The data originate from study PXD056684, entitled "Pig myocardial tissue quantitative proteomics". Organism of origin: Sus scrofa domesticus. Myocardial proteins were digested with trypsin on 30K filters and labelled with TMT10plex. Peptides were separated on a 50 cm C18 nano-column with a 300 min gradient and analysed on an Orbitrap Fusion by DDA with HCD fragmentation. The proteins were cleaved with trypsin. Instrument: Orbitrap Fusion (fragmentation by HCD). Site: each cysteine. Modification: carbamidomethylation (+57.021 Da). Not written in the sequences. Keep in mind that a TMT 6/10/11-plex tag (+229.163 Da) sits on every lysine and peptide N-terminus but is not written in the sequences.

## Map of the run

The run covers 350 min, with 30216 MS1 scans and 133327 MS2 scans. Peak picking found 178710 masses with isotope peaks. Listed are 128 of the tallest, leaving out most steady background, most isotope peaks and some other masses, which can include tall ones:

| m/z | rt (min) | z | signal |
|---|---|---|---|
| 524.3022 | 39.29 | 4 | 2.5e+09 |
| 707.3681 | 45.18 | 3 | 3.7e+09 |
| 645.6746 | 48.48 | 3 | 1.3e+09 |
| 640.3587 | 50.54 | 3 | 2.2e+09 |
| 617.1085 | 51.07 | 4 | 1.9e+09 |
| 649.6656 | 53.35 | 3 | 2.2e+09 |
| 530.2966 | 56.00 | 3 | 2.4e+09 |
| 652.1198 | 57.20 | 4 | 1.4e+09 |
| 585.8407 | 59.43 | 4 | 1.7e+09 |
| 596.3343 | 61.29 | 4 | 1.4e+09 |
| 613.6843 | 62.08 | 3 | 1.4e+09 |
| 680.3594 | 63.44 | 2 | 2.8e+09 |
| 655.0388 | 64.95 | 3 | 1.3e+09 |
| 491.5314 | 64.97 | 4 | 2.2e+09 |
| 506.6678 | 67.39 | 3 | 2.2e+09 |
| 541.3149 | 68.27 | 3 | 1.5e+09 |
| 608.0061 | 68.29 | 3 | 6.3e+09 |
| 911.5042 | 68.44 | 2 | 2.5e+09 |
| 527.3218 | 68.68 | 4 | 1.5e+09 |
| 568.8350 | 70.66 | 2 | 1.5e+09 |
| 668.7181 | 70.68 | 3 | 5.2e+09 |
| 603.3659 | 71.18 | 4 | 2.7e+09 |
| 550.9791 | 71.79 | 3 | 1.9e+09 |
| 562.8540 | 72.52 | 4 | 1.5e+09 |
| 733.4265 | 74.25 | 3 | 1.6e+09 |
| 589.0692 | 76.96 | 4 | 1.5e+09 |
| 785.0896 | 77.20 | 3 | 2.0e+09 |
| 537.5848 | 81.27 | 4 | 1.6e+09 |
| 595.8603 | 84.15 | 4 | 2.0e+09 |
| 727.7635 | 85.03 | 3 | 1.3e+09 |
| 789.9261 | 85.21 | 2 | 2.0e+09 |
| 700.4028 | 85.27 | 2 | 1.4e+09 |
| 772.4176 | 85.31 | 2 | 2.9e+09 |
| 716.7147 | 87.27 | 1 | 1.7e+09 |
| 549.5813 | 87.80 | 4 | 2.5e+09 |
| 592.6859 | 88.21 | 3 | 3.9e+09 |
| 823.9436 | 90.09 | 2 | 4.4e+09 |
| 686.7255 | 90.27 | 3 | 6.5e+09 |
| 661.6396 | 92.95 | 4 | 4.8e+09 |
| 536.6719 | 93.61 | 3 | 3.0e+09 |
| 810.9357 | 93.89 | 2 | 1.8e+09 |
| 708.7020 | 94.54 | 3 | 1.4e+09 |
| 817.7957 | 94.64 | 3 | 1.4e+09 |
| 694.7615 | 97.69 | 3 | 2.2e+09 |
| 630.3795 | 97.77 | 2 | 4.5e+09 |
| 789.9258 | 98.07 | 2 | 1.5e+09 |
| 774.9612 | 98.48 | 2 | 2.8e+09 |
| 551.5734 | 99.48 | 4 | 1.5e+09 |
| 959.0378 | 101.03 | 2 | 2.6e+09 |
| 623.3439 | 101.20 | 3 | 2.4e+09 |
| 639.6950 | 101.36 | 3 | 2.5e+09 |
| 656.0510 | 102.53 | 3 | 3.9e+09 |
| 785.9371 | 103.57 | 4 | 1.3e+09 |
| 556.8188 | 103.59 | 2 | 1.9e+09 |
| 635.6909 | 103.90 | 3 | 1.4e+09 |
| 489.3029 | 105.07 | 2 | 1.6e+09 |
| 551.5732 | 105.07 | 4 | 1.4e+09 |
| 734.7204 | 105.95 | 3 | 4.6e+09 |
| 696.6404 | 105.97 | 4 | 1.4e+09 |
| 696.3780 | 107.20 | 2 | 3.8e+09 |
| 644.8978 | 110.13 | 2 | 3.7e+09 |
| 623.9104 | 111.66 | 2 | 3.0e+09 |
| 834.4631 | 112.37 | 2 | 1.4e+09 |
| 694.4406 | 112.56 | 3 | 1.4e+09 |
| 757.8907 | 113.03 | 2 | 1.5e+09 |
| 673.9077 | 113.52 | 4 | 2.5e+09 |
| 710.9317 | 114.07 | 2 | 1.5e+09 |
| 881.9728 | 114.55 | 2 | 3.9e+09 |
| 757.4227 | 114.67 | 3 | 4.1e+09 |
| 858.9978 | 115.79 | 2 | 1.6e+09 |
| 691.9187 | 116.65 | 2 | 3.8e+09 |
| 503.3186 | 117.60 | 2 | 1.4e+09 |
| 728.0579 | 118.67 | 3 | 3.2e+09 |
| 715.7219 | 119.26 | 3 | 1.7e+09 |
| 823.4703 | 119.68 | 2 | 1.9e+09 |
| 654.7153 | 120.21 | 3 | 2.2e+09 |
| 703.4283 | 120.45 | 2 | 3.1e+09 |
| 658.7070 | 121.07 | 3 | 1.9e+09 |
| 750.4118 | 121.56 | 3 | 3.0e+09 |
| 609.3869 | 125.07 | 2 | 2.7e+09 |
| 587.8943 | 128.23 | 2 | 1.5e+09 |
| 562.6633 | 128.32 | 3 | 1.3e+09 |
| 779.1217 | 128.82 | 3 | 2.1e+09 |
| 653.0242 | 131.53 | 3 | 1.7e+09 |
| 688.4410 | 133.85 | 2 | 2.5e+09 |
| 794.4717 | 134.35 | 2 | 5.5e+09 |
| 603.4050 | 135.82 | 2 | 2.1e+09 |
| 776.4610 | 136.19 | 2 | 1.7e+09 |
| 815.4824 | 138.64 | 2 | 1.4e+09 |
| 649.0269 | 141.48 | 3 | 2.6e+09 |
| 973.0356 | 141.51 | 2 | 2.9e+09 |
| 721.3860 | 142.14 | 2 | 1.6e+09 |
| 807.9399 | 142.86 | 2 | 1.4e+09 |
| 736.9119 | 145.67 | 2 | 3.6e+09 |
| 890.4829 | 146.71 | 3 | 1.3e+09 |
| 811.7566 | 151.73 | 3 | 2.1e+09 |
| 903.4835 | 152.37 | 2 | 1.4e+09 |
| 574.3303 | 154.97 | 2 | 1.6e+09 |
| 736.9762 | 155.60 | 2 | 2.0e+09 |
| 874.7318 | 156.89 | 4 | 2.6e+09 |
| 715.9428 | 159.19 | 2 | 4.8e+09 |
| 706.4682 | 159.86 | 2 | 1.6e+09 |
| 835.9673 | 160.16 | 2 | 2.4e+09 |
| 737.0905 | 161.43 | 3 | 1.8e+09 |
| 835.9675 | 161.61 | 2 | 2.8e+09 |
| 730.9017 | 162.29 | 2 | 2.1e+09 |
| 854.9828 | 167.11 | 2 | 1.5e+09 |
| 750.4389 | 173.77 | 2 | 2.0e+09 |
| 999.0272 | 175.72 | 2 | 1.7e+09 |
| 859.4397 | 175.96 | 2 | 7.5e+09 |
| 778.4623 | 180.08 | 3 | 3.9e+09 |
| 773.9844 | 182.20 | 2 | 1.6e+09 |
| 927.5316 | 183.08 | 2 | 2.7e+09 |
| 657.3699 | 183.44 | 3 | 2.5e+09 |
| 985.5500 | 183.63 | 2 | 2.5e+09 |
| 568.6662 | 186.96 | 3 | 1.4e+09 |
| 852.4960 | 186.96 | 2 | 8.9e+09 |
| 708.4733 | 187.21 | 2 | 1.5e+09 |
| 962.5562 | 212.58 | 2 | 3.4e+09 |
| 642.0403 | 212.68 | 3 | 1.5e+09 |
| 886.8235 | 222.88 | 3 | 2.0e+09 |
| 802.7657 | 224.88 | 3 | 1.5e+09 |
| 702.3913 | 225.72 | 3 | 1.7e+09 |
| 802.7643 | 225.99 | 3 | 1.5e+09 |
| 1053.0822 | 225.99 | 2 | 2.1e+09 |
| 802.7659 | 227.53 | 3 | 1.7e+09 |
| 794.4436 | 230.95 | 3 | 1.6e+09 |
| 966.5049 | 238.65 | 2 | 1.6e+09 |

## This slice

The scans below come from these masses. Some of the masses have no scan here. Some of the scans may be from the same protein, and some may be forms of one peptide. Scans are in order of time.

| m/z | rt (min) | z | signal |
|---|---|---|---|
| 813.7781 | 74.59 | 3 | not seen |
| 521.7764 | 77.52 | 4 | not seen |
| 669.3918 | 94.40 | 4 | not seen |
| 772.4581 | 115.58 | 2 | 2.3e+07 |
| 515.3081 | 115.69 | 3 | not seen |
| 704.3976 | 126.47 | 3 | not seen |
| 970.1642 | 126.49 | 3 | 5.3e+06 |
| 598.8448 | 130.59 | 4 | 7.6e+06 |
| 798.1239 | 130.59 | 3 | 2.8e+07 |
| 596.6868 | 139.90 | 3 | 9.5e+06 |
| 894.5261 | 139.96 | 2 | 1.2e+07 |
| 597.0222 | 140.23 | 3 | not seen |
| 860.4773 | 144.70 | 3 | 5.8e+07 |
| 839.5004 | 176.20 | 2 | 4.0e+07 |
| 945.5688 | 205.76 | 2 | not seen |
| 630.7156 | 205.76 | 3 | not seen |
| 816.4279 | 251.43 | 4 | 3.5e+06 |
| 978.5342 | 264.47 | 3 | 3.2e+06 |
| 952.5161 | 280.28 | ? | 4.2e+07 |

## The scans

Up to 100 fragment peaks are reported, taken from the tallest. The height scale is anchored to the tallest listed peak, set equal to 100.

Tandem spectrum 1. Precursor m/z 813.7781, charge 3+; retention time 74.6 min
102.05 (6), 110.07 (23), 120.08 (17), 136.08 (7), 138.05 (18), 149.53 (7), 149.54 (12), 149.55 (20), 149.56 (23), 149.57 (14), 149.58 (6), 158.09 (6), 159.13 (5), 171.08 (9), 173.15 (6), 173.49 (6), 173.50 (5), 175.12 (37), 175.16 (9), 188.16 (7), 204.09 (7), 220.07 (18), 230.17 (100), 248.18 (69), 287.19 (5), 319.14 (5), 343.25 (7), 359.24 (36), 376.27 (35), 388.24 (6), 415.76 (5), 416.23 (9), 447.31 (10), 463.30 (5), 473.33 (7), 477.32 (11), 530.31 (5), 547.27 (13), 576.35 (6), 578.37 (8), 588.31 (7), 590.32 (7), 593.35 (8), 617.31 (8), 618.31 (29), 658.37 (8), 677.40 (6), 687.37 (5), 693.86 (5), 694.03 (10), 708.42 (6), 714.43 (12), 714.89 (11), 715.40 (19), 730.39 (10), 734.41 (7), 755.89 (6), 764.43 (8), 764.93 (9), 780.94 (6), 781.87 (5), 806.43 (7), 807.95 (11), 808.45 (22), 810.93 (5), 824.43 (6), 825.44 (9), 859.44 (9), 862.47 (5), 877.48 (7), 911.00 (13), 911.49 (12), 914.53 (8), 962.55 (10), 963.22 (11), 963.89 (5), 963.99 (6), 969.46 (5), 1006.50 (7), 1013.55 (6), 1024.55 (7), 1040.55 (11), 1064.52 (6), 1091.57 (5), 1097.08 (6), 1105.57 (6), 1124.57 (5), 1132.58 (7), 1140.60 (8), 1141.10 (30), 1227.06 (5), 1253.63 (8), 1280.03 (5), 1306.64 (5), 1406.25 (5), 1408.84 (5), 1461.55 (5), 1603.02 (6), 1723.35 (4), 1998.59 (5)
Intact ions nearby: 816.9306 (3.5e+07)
Interpretation: GEMAPLKENVSHVNDLAR isolated at M+1
Confidence: 0.99
Other candidates: -
Fragment matches: imm. E 102.05, imm. H 110.07, y1-NH3+ 158.09, y1+ 175.12, whole tag 230.17, b1+ 287.19, y3+ 359.24, a2+ 388.24, b2+ 416.23, b3+ 547.27, y5+ 588.31, a4+ 590.32, b7++ 593.35, b4+ 618.31, y6+ 687.37, internal-LKEN 714.43, b9++ 714.89, b9++ iso1 715.40, b10++ 764.43, b10++ iso1 764.93, y7-H2O+ 806.43, b11++ 807.95, b11++ iso1 808.45, y7+ 824.43, y14++ 911.00, b15++ 1040.55, b16++ 1097.08, y10+ 1124.57, y11+ 1253.63

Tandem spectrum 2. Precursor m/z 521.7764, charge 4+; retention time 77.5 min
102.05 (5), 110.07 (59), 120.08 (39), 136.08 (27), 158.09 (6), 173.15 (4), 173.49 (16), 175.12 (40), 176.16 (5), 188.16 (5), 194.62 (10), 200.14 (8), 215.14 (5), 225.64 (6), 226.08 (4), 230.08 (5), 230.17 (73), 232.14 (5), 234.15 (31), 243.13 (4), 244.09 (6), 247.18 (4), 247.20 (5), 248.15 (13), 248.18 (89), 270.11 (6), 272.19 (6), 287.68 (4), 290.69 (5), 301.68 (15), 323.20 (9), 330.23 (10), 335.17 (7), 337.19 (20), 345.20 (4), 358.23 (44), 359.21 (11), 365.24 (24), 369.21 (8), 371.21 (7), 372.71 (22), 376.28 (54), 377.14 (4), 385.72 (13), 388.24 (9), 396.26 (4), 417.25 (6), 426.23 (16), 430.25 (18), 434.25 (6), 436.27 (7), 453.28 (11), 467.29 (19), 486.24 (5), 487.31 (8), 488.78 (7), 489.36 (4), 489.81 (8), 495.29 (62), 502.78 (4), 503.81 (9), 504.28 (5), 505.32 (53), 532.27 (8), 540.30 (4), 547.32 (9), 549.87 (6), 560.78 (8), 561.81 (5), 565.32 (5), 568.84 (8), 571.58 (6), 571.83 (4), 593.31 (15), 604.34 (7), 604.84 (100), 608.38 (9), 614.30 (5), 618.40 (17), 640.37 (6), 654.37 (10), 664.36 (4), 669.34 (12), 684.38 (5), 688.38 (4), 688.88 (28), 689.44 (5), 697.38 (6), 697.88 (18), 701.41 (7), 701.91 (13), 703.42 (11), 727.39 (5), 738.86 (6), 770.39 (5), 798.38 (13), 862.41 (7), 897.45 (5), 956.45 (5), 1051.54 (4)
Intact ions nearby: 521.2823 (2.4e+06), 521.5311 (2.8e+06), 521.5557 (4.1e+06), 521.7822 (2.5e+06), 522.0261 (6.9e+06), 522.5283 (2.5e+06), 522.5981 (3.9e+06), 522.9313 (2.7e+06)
Interpretation: QHIENLFNDLQDGRR
Confidence: 0.99
Other candidates: -
Fragment matches: imm. E 102.05, imm. H 110.07, imm. F 120.08, y1-NH3+ 158.09, y1+ 175.12, y3++ 194.62, whole tag 230.17, y4-H2O++ 243.13, b2++ 248.15, a1+ 330.23, b1+ 358.23, b4++ 369.21, y3-NH3+ 371.21, y6++ 372.71, internal-FND 377.14, y3+ 388.24, b5++ 426.23, a2+ 467.29, y4-NH3+ 486.24, b2+ 495.29, y9++ 560.78, y5-NH3+ 614.30, b10++ 727.39, y12++ 738.86, y8-NH3+ 956.45
Likely interfering peptide: FYEEVHDLER, charge 3, m/z 522.60; its peaks: y3+ 417.25, y4+ 532.27, b2+ 540.30, b4+ 798.38, b5+ 897.45

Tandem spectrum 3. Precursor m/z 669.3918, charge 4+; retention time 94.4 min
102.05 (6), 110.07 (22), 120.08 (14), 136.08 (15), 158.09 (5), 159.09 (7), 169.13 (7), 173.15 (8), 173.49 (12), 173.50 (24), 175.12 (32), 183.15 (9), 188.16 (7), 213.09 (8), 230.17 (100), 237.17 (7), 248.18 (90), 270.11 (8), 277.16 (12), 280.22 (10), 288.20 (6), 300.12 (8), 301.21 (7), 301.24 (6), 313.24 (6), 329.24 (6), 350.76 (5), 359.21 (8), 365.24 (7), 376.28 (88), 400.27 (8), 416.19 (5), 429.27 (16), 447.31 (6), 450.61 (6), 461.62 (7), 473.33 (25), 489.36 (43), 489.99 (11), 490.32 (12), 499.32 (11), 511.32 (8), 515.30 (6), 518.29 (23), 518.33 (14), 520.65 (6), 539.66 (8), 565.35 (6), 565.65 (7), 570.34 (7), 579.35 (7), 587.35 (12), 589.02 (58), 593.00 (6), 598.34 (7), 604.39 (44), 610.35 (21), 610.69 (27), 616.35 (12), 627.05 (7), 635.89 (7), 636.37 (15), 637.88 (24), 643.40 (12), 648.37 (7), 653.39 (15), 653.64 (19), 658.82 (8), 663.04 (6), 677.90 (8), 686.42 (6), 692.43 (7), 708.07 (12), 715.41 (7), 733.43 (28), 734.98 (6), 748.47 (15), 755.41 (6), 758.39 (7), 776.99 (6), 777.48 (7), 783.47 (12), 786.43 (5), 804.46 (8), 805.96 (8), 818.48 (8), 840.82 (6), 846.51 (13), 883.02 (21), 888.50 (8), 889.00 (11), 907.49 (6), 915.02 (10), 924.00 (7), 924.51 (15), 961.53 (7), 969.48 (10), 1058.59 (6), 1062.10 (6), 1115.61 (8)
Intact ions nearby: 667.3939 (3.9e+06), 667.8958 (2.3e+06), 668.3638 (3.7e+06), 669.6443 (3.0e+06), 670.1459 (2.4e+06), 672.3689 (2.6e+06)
Interpretation: KM(+15.99)EKEPLGPDLEDLK
Confidence: 0.99
Other candidates: -
Fragment matches: imm. E 102.05, whole tag 230.17, internal-GPD 270.11, y1+ 376.28, b5+++ 450.61, y2+ 489.36, b7+++ 520.65, b8+++ 539.66, internal-EKE-H2O 598.34, y3+ 604.39, b10+++ 610.35, b10+++ iso1 610.69, internal-EKE 616.35, prec-CH4SO++++ 653.39, prec-CH4SO++++ iso1 653.64, y4-H2O+ 715.41, y4+ 733.43, y5+ 846.51, b10++ 915.02, y6+ 961.53, y7+ 1058.59, y8+ 1115.61

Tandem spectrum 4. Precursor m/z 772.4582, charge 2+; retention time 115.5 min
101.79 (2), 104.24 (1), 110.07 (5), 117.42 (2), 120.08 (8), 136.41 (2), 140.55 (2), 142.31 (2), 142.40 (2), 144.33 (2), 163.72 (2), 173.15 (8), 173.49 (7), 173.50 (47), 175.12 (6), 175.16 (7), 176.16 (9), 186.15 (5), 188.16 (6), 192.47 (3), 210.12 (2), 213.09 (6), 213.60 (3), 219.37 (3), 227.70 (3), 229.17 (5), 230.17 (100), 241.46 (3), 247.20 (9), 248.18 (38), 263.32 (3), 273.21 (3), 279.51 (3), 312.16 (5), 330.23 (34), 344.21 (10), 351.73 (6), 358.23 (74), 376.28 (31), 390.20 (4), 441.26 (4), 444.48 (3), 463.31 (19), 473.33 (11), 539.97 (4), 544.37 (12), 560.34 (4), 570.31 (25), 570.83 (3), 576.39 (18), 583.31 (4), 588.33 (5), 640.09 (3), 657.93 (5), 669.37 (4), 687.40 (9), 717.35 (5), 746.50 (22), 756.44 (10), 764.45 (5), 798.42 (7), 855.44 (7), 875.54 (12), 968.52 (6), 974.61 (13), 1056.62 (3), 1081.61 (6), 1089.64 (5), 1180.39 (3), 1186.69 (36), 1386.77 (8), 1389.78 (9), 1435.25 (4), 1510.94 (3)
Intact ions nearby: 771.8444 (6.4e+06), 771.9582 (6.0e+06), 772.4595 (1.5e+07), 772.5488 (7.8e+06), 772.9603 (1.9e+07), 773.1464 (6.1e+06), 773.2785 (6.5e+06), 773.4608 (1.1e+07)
Interpretation: QPDVEGILSK
Confidence: 0.99
Other candidates: -
Fragment matches: internal-PD 213.09, whole tag 230.17, internal-PDV 312.16, a1+ 330.23, b1+ 358.23, y1+ 376.28, y2+ 463.31, b3+ 570.31, y3+ 576.39, b4+ 669.37, y5+ 746.50, b5+ 798.42, b6+ 855.44, y6+ 875.54, b7+ 968.52, y7+ 974.61, b8+ 1081.61, y8+ 1089.64, y9+ 1186.69
Likely interfering peptide: NPFVVPDAPK, charge 2, m/z 771.46; its peaks: y2+ 473.33, y3+ 544.37, b3+ 588.33, b4+ 687.40, y5+ 756.44

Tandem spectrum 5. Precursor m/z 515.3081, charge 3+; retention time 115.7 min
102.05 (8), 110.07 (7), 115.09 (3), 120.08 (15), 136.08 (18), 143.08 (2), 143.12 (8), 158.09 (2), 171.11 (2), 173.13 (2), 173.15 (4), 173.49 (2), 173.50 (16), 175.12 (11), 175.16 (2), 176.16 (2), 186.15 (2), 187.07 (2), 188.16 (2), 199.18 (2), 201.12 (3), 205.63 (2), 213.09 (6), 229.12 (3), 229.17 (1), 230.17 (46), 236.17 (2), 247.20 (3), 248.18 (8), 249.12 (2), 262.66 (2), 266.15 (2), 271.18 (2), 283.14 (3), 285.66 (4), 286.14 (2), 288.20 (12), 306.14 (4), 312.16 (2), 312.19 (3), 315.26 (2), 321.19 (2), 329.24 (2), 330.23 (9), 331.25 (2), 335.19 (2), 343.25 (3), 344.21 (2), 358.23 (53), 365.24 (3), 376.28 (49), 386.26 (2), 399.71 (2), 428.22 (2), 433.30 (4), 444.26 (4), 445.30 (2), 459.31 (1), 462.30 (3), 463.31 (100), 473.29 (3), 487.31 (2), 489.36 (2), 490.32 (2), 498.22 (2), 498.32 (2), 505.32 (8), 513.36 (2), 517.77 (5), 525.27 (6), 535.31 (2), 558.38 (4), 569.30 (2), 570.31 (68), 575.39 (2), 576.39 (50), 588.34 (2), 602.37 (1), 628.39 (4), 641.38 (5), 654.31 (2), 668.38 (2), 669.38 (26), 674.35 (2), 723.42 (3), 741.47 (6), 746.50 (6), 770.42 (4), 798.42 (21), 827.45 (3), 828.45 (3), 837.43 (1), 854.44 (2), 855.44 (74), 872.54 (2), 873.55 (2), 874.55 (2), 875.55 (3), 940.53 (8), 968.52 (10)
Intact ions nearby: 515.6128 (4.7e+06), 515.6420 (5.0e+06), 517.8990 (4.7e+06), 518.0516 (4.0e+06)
Same neutral mass as scan 4, in a different charge state and at about the same time. The peaks in common include that scan's b5+, b6+, b7+, y1+, y2+, y3+, y5+ and y6+.
Interpretation: QPDVEGILSK
Confidence: 0.99
Other candidates: -
Fragment matches: imm. E 102.05, internal-GI-CO 143.12, internal-GI 171.11, internal-LS-CO 173.13, internal-EG 187.07, internal-LS 201.12, internal-PD 213.09, internal-VE 229.12, whole tag 230.17, internal-VEG 286.14, internal-PDV 312.16, a1+ 330.23, b1+ 358.23, y5-NH3++ 365.24, y1+ 376.28, y2-H2O+ 445.30, y2+ 463.31, internal-PDVEG 498.22, y3-H2O+ 558.38, b3+ 570.31, y3+ 576.39, a4+ 641.38, b4+ 669.38, y5+ 746.50, a5+ 770.42, b5+ 798.42, a6+ 827.45, a6+ iso1 828.45, b6-H2O+ 837.43, b6+ 855.44, y6+ 875.55, a7+ 940.53, b7+ 968.52

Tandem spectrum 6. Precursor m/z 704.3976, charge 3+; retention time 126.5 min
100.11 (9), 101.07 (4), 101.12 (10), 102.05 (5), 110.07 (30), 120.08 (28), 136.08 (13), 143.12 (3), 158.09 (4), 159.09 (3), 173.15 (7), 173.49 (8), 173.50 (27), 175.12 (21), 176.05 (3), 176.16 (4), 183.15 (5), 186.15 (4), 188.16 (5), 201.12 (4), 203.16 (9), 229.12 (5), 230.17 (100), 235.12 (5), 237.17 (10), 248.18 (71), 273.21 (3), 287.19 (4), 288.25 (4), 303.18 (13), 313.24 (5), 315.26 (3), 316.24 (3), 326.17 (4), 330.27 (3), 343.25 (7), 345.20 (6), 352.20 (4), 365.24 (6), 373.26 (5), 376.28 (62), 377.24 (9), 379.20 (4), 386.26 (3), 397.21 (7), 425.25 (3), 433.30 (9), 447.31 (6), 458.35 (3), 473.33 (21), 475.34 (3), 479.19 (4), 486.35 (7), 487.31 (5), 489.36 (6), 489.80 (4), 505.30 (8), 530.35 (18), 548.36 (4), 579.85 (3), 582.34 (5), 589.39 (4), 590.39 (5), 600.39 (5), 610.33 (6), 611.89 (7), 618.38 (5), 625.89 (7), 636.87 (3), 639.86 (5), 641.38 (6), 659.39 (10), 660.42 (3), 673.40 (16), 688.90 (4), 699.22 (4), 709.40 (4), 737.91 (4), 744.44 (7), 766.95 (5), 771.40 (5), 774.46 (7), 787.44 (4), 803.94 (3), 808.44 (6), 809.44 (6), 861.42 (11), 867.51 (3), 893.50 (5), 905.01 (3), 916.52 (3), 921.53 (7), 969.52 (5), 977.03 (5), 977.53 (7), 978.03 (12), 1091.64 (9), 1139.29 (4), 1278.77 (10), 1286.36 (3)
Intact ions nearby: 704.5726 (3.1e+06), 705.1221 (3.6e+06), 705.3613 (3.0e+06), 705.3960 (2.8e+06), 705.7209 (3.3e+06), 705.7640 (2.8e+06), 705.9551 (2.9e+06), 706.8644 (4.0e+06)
Interpretation: FQLFQKPANFEQR
Confidence: 0.90
Other candidates: -
Fragment matches: imm. Q 101.07, imm. E 102.05, imm. F 120.08, y1-NH3+ 158.09, y1+ 175.12, whole tag 230.17, y2+ 303.18, b1+ 377.24, b2+ 505.30, a3+ 590.39, b3+ 618.38, b6++ 625.89, b9++ 766.95, y11++ 803.94, y7+ 861.42, b5+ 893.50, b11++ 905.01

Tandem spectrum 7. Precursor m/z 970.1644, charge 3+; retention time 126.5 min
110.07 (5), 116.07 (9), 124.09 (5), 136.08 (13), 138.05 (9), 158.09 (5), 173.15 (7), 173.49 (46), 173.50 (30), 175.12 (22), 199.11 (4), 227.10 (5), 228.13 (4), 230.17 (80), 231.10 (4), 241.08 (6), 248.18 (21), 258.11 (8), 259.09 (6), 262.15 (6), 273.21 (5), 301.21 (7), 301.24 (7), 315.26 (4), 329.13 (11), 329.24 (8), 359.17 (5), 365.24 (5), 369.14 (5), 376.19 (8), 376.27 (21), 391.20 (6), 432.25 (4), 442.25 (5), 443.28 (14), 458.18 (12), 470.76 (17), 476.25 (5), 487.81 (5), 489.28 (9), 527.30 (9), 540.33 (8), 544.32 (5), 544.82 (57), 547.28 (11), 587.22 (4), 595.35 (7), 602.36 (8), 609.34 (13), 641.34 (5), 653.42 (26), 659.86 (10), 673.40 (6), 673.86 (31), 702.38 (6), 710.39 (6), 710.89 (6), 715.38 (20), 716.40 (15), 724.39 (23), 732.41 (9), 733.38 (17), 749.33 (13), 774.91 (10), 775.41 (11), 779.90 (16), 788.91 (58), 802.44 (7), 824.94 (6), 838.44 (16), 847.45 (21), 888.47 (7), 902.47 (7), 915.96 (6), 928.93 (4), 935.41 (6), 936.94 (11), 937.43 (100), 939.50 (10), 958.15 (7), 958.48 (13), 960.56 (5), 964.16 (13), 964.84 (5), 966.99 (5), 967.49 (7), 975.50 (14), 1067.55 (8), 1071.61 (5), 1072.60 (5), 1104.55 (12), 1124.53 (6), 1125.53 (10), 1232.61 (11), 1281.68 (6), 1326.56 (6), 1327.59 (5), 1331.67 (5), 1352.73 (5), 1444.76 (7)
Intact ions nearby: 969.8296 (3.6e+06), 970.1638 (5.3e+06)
Interpretation: GKLSEDEETEVQEQMNLLNSR isolated at M+1
Confidence: 0.99
Other candidates: -
Fragment matches: y1-NH3+ 158.09, y1+ 175.12, whole tag 230.17, y2+ 262.15, y3-NH3+ 359.17, y3+ 376.19, y4+ 489.28, b6++ 544.82, y5+ 602.36, b7++ 609.34, b8++ 673.86, b9-H2O++ 715.38, y6+ 716.40, b9++ 724.39, b10-H2O++ 779.90, b10++ 788.91, b11++ 838.44, y7+ 847.45, b12++ 902.47, y8-NH3+ 958.48, prec-NH3+++ 964.16, b13++ 966.99, b13++ iso1 967.49, y8+ 975.50, b6-NH3+ 1071.61, b6-NH3+ iso1 1072.60, y9+ 1104.55, y10+ 1232.61, y11+ 1331.67

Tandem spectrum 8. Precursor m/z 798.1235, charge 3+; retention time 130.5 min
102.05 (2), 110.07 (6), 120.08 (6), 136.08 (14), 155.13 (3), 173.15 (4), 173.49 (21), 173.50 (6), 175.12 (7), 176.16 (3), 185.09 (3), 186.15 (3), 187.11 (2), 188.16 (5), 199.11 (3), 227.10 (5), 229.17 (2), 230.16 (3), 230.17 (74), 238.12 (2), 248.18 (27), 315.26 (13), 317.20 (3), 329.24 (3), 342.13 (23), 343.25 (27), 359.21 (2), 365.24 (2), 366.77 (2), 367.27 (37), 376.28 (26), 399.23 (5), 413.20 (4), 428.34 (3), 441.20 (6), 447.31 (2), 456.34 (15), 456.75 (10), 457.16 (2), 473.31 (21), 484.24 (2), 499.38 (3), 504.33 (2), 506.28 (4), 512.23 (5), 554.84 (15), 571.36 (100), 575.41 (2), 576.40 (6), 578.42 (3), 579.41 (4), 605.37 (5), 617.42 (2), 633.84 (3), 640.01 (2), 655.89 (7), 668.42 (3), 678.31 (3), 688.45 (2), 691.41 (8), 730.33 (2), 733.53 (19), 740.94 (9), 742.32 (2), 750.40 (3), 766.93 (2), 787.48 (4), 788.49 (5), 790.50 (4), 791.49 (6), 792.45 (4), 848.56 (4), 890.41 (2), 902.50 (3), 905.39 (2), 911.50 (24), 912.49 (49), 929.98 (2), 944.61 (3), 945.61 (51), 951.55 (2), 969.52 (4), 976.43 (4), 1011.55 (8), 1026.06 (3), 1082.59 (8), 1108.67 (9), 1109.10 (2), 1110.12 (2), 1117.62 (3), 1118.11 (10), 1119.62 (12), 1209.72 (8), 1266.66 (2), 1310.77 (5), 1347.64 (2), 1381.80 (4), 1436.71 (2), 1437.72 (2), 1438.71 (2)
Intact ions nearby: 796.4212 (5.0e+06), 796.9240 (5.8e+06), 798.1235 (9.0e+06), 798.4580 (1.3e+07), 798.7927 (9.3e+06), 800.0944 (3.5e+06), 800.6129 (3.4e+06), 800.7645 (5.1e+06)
Interpretation: IIDPEDVATTYPDKK
Confidence: 0.50
Other candidates: LLDPEDVATTYPDKK - 0.50
Leucine and isoleucine cannot be told apart here.
Fragment matches (best match): imm. E 102.05, imm. Y 136.08, internal-PE-CO 199.11, internal-PE 227.10, whole tag 230.17, a1+ 315.26, internal-DPE 342.13, b1+ 343.25, y2++ 367.27, y1+ 376.28, a2+ 428.34, internal-PEDV 441.20, b2+ 456.34, internal-DPED 457.16, y4++ 473.31, internal-PEDVA 512.23, y5++ 554.84, b3+ 571.36, y6++ 605.37, y7++ 655.89, b4+ 668.42, y8++ 691.41, y2+ 733.53, y9++ 740.94, prec-NH3+++ 792.45, y3+ 848.56, y12-H2O++ 902.50, y12++ 911.50, b6+ 912.49, y4+ 945.61, b7+ 1011.55, b8+ 1082.59, y5+ 1108.67, y6+ 1209.72, y7+ 1310.77, y8+ 1381.80

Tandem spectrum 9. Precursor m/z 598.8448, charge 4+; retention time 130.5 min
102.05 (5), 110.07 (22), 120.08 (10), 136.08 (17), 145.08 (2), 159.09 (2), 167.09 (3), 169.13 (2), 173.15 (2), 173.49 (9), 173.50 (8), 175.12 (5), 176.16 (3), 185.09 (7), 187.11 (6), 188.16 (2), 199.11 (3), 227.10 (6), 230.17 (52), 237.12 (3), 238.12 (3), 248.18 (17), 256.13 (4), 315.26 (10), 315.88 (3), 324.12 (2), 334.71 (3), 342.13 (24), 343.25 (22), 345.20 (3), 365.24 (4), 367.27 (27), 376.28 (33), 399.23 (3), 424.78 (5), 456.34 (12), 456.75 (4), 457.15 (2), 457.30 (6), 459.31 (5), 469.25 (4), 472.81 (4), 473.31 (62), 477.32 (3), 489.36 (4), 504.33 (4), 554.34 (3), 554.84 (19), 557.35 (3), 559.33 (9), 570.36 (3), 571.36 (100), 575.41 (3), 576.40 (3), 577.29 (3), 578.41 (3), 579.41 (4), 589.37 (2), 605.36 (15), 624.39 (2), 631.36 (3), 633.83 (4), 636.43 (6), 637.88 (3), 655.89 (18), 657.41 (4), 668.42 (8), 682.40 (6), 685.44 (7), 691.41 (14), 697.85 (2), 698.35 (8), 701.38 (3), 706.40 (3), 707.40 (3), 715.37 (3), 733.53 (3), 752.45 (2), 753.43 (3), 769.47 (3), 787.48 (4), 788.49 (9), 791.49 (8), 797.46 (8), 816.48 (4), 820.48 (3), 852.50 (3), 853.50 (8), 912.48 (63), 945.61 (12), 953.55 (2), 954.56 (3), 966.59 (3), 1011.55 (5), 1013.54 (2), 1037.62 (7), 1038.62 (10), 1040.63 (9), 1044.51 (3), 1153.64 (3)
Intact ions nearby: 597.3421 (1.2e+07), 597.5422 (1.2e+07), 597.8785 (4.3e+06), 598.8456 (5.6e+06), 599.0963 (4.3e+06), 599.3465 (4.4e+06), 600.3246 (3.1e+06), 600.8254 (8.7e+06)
Interpretation: IIDPEDVATTYPDKK
Confidence: 0.50
Other candidates: LLDPEDVATTYPDKK - 0.50
Leucine and isoleucine cannot be told apart here.
Fragment matches (best match): imm. E 102.05, imm. Y 136.08, internal-PE-CO 199.11, internal-PE 227.10, whole tag 230.17, a1+ 315.26, y4+++ 315.88, internal-DPE-H2O 324.12, internal-DPE 342.13, b1+ 343.25, y2++ 367.27, y1+ 376.28, y3++ 424.78, b2+ 456.34, internal-DPED 457.15, y4++ 473.31, y5++ 554.84, b3+ 571.36, y6++ 605.36, y7++ 655.89, b4+ 668.42, y8-H2O++ 682.40, y8++ 691.41, y2+ 733.53, a5+ 769.47, b5+ 797.46, b6+ 912.48, y4+ 945.61, b7+ 1011.55

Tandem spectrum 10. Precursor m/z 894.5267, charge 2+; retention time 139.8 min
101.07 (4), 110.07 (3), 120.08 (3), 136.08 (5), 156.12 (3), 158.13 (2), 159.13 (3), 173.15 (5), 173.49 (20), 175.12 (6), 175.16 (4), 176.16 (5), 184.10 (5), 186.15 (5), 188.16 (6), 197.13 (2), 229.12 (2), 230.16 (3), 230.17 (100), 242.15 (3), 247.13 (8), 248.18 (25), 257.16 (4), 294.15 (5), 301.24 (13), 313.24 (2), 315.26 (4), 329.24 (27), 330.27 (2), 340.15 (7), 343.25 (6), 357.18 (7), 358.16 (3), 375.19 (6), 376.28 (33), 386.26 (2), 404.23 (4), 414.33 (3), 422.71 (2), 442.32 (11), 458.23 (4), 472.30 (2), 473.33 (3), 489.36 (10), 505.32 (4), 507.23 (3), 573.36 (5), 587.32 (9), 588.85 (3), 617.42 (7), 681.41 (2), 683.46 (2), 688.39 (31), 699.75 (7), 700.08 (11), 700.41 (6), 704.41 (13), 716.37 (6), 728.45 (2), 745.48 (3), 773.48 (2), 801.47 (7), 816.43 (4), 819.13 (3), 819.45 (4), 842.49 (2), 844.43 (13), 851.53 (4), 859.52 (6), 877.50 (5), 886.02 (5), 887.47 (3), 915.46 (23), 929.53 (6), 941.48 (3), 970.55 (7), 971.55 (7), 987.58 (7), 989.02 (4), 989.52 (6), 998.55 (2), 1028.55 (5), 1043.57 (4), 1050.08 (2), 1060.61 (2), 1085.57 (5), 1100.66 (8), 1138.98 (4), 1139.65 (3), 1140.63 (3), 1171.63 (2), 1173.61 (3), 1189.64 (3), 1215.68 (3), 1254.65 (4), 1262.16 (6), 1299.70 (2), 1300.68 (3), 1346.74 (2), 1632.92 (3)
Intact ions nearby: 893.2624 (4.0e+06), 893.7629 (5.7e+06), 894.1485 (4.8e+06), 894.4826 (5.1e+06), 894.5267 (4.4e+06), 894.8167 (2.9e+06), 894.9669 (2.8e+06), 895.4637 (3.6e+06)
Interpretation: VLMDLQNQQLK
Confidence: 0.99
Other candidates: -
Fragment matches: imm. Q 101.07, whole tag 230.17, a1+ 301.24, b1+ 329.24, internal-DLQ 357.18, y1+ 376.28, a2+ 414.33, b2+ 442.32, y2+ 489.36, b3+ 573.36, y3+ 617.42, b4+ 688.39, y4-NH3+ 728.45, y4+ 745.48, a5+ 773.48, b5+ 801.47, y5-NH3+ 842.49, y5+ 859.52, prec-NH3++ 886.02, b6+ 929.53, y6-NH3+ 970.55, y6-NH3+ iso1 971.55, y6+ 987.58, b7+ 1043.57, y7+ 1100.66, b8+ 1171.63, y8+ 1215.68, b9+ 1299.70, y9+ 1346.74

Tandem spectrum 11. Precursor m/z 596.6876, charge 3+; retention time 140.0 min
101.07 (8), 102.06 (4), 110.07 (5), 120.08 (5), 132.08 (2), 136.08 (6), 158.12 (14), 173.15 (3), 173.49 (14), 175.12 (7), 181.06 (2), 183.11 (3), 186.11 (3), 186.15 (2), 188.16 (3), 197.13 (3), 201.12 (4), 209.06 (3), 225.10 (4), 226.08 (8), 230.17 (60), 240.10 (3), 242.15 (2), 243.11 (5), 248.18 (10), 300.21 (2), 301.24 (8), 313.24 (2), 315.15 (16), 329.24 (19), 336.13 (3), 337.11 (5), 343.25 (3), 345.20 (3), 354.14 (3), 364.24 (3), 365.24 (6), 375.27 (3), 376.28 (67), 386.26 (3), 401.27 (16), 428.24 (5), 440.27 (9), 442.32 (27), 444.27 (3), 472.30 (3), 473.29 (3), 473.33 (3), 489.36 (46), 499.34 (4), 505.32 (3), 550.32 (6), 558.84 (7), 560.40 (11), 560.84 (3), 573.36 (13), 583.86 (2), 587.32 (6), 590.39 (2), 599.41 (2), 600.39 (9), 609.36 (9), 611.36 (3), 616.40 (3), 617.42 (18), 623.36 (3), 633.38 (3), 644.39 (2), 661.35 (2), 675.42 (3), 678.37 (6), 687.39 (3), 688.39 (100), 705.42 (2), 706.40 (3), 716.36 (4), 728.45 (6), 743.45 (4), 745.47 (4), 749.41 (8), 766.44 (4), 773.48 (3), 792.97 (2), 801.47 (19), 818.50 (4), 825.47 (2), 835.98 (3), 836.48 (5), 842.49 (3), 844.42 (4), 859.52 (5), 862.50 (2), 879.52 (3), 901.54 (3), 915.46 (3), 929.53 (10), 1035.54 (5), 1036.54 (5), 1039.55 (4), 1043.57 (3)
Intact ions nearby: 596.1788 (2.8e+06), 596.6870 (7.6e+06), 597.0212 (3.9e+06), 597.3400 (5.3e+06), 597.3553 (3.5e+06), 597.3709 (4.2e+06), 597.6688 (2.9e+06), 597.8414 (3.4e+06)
The same neutral mass as scan 10, at another charge and at about the same time. Shared peaks include scan 10's b5+, b6+, b7+, y1+, y2+, y3+, y4+ and y5+.
Interpretation: VLMDLQNQQLK
Confidence: 0.99
Other candidates: -
Fragment matches: imm. Q 101.07, whole tag 230.17, internal-LQ 242.15, internal-QN 243.11, a1+ 301.24, b1+ 329.24, y1+ 376.28, b2+ 442.32, y2+ 489.36, b3+ 573.36, y3-H2O+ 599.41, y3-NH3+ 600.39, y3+ 617.42, b4+ 688.39, y4-NH3+ 728.45, y4+ 745.47, a5+ 773.48, b5+ 801.47, y5-NH3+ 842.49, y5+ 859.52, a6+ 901.54, b6+ 929.53, b7+ 1043.57

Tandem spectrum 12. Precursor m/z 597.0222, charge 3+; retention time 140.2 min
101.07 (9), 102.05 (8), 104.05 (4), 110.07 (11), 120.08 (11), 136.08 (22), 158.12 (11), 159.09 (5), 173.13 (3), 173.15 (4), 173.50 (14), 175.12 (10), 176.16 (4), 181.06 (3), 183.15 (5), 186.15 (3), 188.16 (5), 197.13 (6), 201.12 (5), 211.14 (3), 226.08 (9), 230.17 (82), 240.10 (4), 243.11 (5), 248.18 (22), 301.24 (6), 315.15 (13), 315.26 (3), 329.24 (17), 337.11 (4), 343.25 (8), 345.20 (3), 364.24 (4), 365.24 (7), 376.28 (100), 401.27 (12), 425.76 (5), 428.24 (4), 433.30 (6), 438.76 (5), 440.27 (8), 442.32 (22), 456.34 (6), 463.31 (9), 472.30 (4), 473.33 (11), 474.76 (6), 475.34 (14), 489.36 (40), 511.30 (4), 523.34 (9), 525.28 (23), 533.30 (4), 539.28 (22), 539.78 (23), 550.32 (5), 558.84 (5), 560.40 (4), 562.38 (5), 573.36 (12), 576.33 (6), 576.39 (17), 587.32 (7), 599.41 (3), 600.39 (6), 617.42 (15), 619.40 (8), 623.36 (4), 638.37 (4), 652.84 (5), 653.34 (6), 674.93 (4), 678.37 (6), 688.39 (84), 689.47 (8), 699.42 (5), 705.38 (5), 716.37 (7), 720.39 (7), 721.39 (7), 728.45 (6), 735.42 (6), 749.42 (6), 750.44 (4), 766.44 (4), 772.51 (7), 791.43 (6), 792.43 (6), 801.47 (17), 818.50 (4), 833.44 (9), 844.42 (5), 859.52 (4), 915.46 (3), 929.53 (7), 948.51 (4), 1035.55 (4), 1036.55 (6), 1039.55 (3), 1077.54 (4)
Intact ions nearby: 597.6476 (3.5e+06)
Interpretation: VLMDLQNQQLK isolated at M+1
Confidence: 0.99
Other candidates: -
Fragment matches: imm. Q 101.07, imm. M 104.05, whole tag 230.17, a1+ 301.24, b1+ 329.24, y1+ 376.28, b2+ 442.32, y2+ 489.36, b3+ 573.36, y3-H2O+ 599.41, y3-NH3+ 600.39, y3+ 617.42, b4+ 688.39, y4-NH3+ 728.45, b5+ 801.47, y5+ 859.52, b6+ 929.53

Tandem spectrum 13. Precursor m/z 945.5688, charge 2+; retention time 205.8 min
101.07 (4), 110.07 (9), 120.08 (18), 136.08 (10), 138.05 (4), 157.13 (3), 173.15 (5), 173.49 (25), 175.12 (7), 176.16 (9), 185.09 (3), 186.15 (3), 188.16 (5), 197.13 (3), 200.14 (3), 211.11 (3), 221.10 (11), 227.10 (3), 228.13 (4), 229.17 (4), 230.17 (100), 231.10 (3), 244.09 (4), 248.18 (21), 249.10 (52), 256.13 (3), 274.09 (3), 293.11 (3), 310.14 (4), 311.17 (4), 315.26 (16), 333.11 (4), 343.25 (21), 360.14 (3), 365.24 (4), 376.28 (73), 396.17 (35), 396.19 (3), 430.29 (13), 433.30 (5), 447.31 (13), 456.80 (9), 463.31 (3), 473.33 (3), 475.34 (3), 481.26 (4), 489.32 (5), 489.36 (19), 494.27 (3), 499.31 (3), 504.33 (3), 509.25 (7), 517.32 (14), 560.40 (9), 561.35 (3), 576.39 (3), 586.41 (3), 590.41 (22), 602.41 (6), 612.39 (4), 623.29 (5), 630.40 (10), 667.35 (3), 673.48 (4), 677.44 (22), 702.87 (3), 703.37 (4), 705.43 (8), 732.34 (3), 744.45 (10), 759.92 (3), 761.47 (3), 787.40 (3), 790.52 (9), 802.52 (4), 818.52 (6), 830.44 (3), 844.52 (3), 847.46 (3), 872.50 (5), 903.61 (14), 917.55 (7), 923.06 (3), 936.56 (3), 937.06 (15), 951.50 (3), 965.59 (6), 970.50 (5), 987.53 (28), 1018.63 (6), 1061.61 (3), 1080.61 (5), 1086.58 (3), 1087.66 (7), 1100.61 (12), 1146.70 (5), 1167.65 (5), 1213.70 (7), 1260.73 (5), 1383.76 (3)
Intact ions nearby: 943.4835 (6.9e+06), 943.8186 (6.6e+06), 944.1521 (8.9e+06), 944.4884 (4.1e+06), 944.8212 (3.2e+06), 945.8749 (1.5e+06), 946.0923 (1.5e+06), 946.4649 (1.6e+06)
Interpretation: LSSLNQDLLSTLK
Confidence: 0.99
Other candidates: -
Fragment matches: imm. Q 101.07, whole tag 230.17, a1+ 315.26, b1+ 343.25, y1+ 376.28, b2+ 430.29, a3+ 489.32, y2+ 489.36, b3-H2O+ 499.31, b3+ 517.32, y3+ 590.41, a4+ 602.41, b4-H2O+ 612.39, b4+ 630.40, y4+ 677.44, b5+ 744.45, y5+ 790.52, b6+ 872.50, y6+ 903.61, prec-H2O++ 936.56, prec-NH3++ 937.06, b7-NH3+ 970.50, b7+ 987.53, y7+ 1018.63, b8+ 1100.61, y8+ 1146.70, b9+ 1213.70, y9+ 1260.73, b11-H2O+ 1383.76

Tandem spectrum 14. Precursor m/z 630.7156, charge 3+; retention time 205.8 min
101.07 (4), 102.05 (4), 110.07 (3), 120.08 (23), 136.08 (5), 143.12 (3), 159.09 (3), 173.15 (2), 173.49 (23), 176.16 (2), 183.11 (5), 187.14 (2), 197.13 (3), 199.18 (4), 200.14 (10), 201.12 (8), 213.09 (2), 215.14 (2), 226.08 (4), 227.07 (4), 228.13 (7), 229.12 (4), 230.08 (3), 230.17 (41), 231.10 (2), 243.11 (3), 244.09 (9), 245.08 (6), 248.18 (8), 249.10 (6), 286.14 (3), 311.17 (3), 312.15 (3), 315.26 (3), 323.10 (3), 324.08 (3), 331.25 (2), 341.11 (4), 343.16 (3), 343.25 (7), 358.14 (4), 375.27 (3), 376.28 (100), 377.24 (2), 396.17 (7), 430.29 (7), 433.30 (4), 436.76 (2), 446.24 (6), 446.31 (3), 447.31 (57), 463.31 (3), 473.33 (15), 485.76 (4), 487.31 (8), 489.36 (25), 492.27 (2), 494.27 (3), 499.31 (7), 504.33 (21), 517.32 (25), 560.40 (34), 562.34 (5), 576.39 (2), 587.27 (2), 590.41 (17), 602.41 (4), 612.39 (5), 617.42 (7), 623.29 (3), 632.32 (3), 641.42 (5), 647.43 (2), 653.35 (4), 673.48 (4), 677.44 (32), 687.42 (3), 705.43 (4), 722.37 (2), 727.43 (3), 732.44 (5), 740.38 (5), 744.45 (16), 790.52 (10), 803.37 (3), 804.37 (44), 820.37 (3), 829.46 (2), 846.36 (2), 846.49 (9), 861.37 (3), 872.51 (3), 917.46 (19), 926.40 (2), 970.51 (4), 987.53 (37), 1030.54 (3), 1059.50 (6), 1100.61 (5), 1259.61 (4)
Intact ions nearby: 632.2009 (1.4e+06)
Same neutral mass as scan 13, at another charge and at about the same time. Shared peaks include scan 13's b6+, b7+, b8+, y1+, y2+, y3+, y4+ and y5+.
Interpretation: LSSLNQDLLSTLK
Confidence: 0.99
Other candidates: -
Fragment matches: imm. Q 101.07, whole tag 230.17, a1+ 315.26, b1+ 343.25, internal-NQD 358.14, y1+ 376.28, b2+ 430.29, y2+ 489.36, b3-H2O+ 499.31, b3+ 517.32, y3+ 590.41, b4-H2O+ 612.39, y4+ 677.44, b5+ 744.45, y5+ 790.52, b6+ 872.51, b7-NH3+ 970.51, b7+ 987.53, b8+ 1100.61

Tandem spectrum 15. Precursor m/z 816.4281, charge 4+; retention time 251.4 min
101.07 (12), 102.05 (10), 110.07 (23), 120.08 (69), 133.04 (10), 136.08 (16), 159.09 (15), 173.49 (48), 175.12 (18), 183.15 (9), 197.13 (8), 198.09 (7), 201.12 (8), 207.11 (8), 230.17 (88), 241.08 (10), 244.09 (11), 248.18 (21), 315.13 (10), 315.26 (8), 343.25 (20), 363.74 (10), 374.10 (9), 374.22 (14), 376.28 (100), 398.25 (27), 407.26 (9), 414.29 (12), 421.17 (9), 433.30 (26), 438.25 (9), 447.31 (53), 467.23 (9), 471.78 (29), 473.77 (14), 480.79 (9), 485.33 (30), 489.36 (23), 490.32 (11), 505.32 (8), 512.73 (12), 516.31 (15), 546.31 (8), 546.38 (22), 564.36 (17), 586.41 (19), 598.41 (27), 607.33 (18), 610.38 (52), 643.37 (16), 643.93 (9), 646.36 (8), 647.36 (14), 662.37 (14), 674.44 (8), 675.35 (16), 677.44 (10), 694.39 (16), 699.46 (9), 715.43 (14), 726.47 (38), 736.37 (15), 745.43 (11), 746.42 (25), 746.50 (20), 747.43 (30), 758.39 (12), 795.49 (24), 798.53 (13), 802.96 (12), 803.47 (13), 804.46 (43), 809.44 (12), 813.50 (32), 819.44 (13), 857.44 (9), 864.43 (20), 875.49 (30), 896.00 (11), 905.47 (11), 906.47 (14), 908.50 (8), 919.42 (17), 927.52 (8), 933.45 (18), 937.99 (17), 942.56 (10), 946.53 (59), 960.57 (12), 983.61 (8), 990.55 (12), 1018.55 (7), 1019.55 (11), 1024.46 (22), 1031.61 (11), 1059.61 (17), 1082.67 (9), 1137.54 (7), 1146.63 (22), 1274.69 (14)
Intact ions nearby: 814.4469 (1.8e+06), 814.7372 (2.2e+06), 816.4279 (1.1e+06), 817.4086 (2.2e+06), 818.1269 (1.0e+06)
Interpretation: FTEEQCLFSTWLSEKEDALNK
Confidence: 0.99
Other candidates: -
Fragment matches: imm. Q 101.07, imm. E 102.05, imm. F 120.08, imm. C(cam) 133.04, imm. W 159.09, whole tag 230.17, y1+ 376.28, y2+ 490.32, b3+ 607.33, y4+ 674.44, y8-NH3++ 694.39, b4+ 736.37, y9++ 746.42, y10++ 802.96, y10++ iso1 803.47, b5+ 864.43, y11++ 896.00, y12++ 946.53, b6+ 1024.46, b7+ 1137.54
Likely interfering peptide: IAALQSFADQLIAAGHYAK, charge 3, m/z 816.13; its peaks: b2+ 414.29, y2+ 447.31, b3+ 485.33, b4+ 598.41, y3+ 610.38, b5+ 726.47, y4+ 747.43, y5+ 804.46, b6+ 813.50, y6+ 875.49, b7+ 960.57, b8+ 1031.61, y8+ 1059.61, b9+ 1146.63, b10+ 1274.69

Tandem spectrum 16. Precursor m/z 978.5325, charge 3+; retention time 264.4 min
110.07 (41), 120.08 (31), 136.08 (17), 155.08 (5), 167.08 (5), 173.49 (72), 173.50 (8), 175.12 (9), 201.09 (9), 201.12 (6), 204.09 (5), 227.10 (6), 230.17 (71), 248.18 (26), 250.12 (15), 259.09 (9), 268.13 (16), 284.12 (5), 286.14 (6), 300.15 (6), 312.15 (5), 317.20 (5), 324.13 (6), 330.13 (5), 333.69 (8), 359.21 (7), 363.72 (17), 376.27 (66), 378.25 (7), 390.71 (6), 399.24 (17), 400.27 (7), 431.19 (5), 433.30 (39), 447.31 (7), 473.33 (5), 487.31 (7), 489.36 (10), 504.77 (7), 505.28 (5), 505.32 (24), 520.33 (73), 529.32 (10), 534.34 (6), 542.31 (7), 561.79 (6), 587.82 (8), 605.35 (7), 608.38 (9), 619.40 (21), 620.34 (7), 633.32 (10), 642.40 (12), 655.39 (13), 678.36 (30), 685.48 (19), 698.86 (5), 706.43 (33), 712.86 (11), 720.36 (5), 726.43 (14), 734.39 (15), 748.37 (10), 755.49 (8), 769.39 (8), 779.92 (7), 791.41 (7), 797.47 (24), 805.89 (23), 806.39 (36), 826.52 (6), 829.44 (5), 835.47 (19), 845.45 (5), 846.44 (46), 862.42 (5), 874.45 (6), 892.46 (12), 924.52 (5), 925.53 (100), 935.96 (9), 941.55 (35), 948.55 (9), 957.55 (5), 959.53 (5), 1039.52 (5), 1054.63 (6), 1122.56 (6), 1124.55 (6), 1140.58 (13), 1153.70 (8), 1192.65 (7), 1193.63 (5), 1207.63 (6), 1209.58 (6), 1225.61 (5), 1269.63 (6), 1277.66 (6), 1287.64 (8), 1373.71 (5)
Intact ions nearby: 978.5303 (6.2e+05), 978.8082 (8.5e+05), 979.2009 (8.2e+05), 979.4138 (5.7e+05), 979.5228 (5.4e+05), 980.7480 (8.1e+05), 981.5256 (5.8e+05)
Interpretation: SPQLAAQPSTYLAVAEELESVSGK
Confidence: 0.99
Other candidates: -
Fragment matches: imm. Y 136.08, whole tag 230.17, internal-PST-H2O 268.13, internal-PST 286.14, internal-VAE 300.15, b1+ 317.20, internal-AEE 330.13, y1+ 376.27, y2+ 433.30, y3+ 520.33, b3+ 542.31, y4+ 619.40, internal-PSTYLA 633.32, b4+ 655.39, y5+ 706.43, b5+ 726.43, b6+ 797.47, y6+ 835.47, b7+ 925.53, y7+ 948.55, b10-H2O+ 1192.65, b10-NH3+ 1193.63

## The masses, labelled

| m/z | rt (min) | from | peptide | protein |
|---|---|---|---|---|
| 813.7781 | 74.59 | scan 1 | GEMAPLKENVSHVNDLAR isolated at M+1 | a variant or close relative of DMD |
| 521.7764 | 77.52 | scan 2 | QHIENLFNDLQDGRR | DMD |
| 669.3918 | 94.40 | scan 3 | KM(+15.99)EKEPLGPDLEDLK | DMD |
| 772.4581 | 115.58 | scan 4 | QPDVEGILSK | a variant or close relative of DMD |
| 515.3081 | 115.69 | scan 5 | QPDVEGILSK | a variant or close relative of DMD |
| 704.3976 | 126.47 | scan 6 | FQLFQKPANFEQR | a variant or close relative of DMD |
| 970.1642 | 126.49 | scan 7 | GKLSEDEETEVQEQMNLLNSR isolated at M+1 | DMD |
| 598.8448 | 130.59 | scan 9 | IIDPEDVATTYPDKK (I or L uncertain) | DMD |
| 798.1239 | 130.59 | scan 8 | IIDPEDVATTYPDKK (I or L uncertain) | DMD |
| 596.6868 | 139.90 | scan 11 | VLMDLQNQQLK | DMD |
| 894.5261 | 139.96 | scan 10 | VLMDLQNQQLK | DMD |
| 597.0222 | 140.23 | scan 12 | VLMDLQNQQLK isolated at M+1 | DMD |
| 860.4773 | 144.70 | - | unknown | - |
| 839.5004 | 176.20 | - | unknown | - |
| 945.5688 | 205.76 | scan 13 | LSSLNQDLLSTLK | DMD |
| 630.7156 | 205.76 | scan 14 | LSSLNQDLLSTLK | DMD |
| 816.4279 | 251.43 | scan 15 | FTEEQCLFSTWLSEKEDALNK | DMD |
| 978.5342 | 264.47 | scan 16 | SPQLAAQPSTYLAVAEELESVSGK | RDH13 |
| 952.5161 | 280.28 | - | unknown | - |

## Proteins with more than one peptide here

- Scans 1, 2, 3, 4, 5, 6, 7, 8, 9, 10, 11, 12, 13, 14 and 15: 10 peptides of Dystrophin (DMD, Q5GN48) or of its close relatives.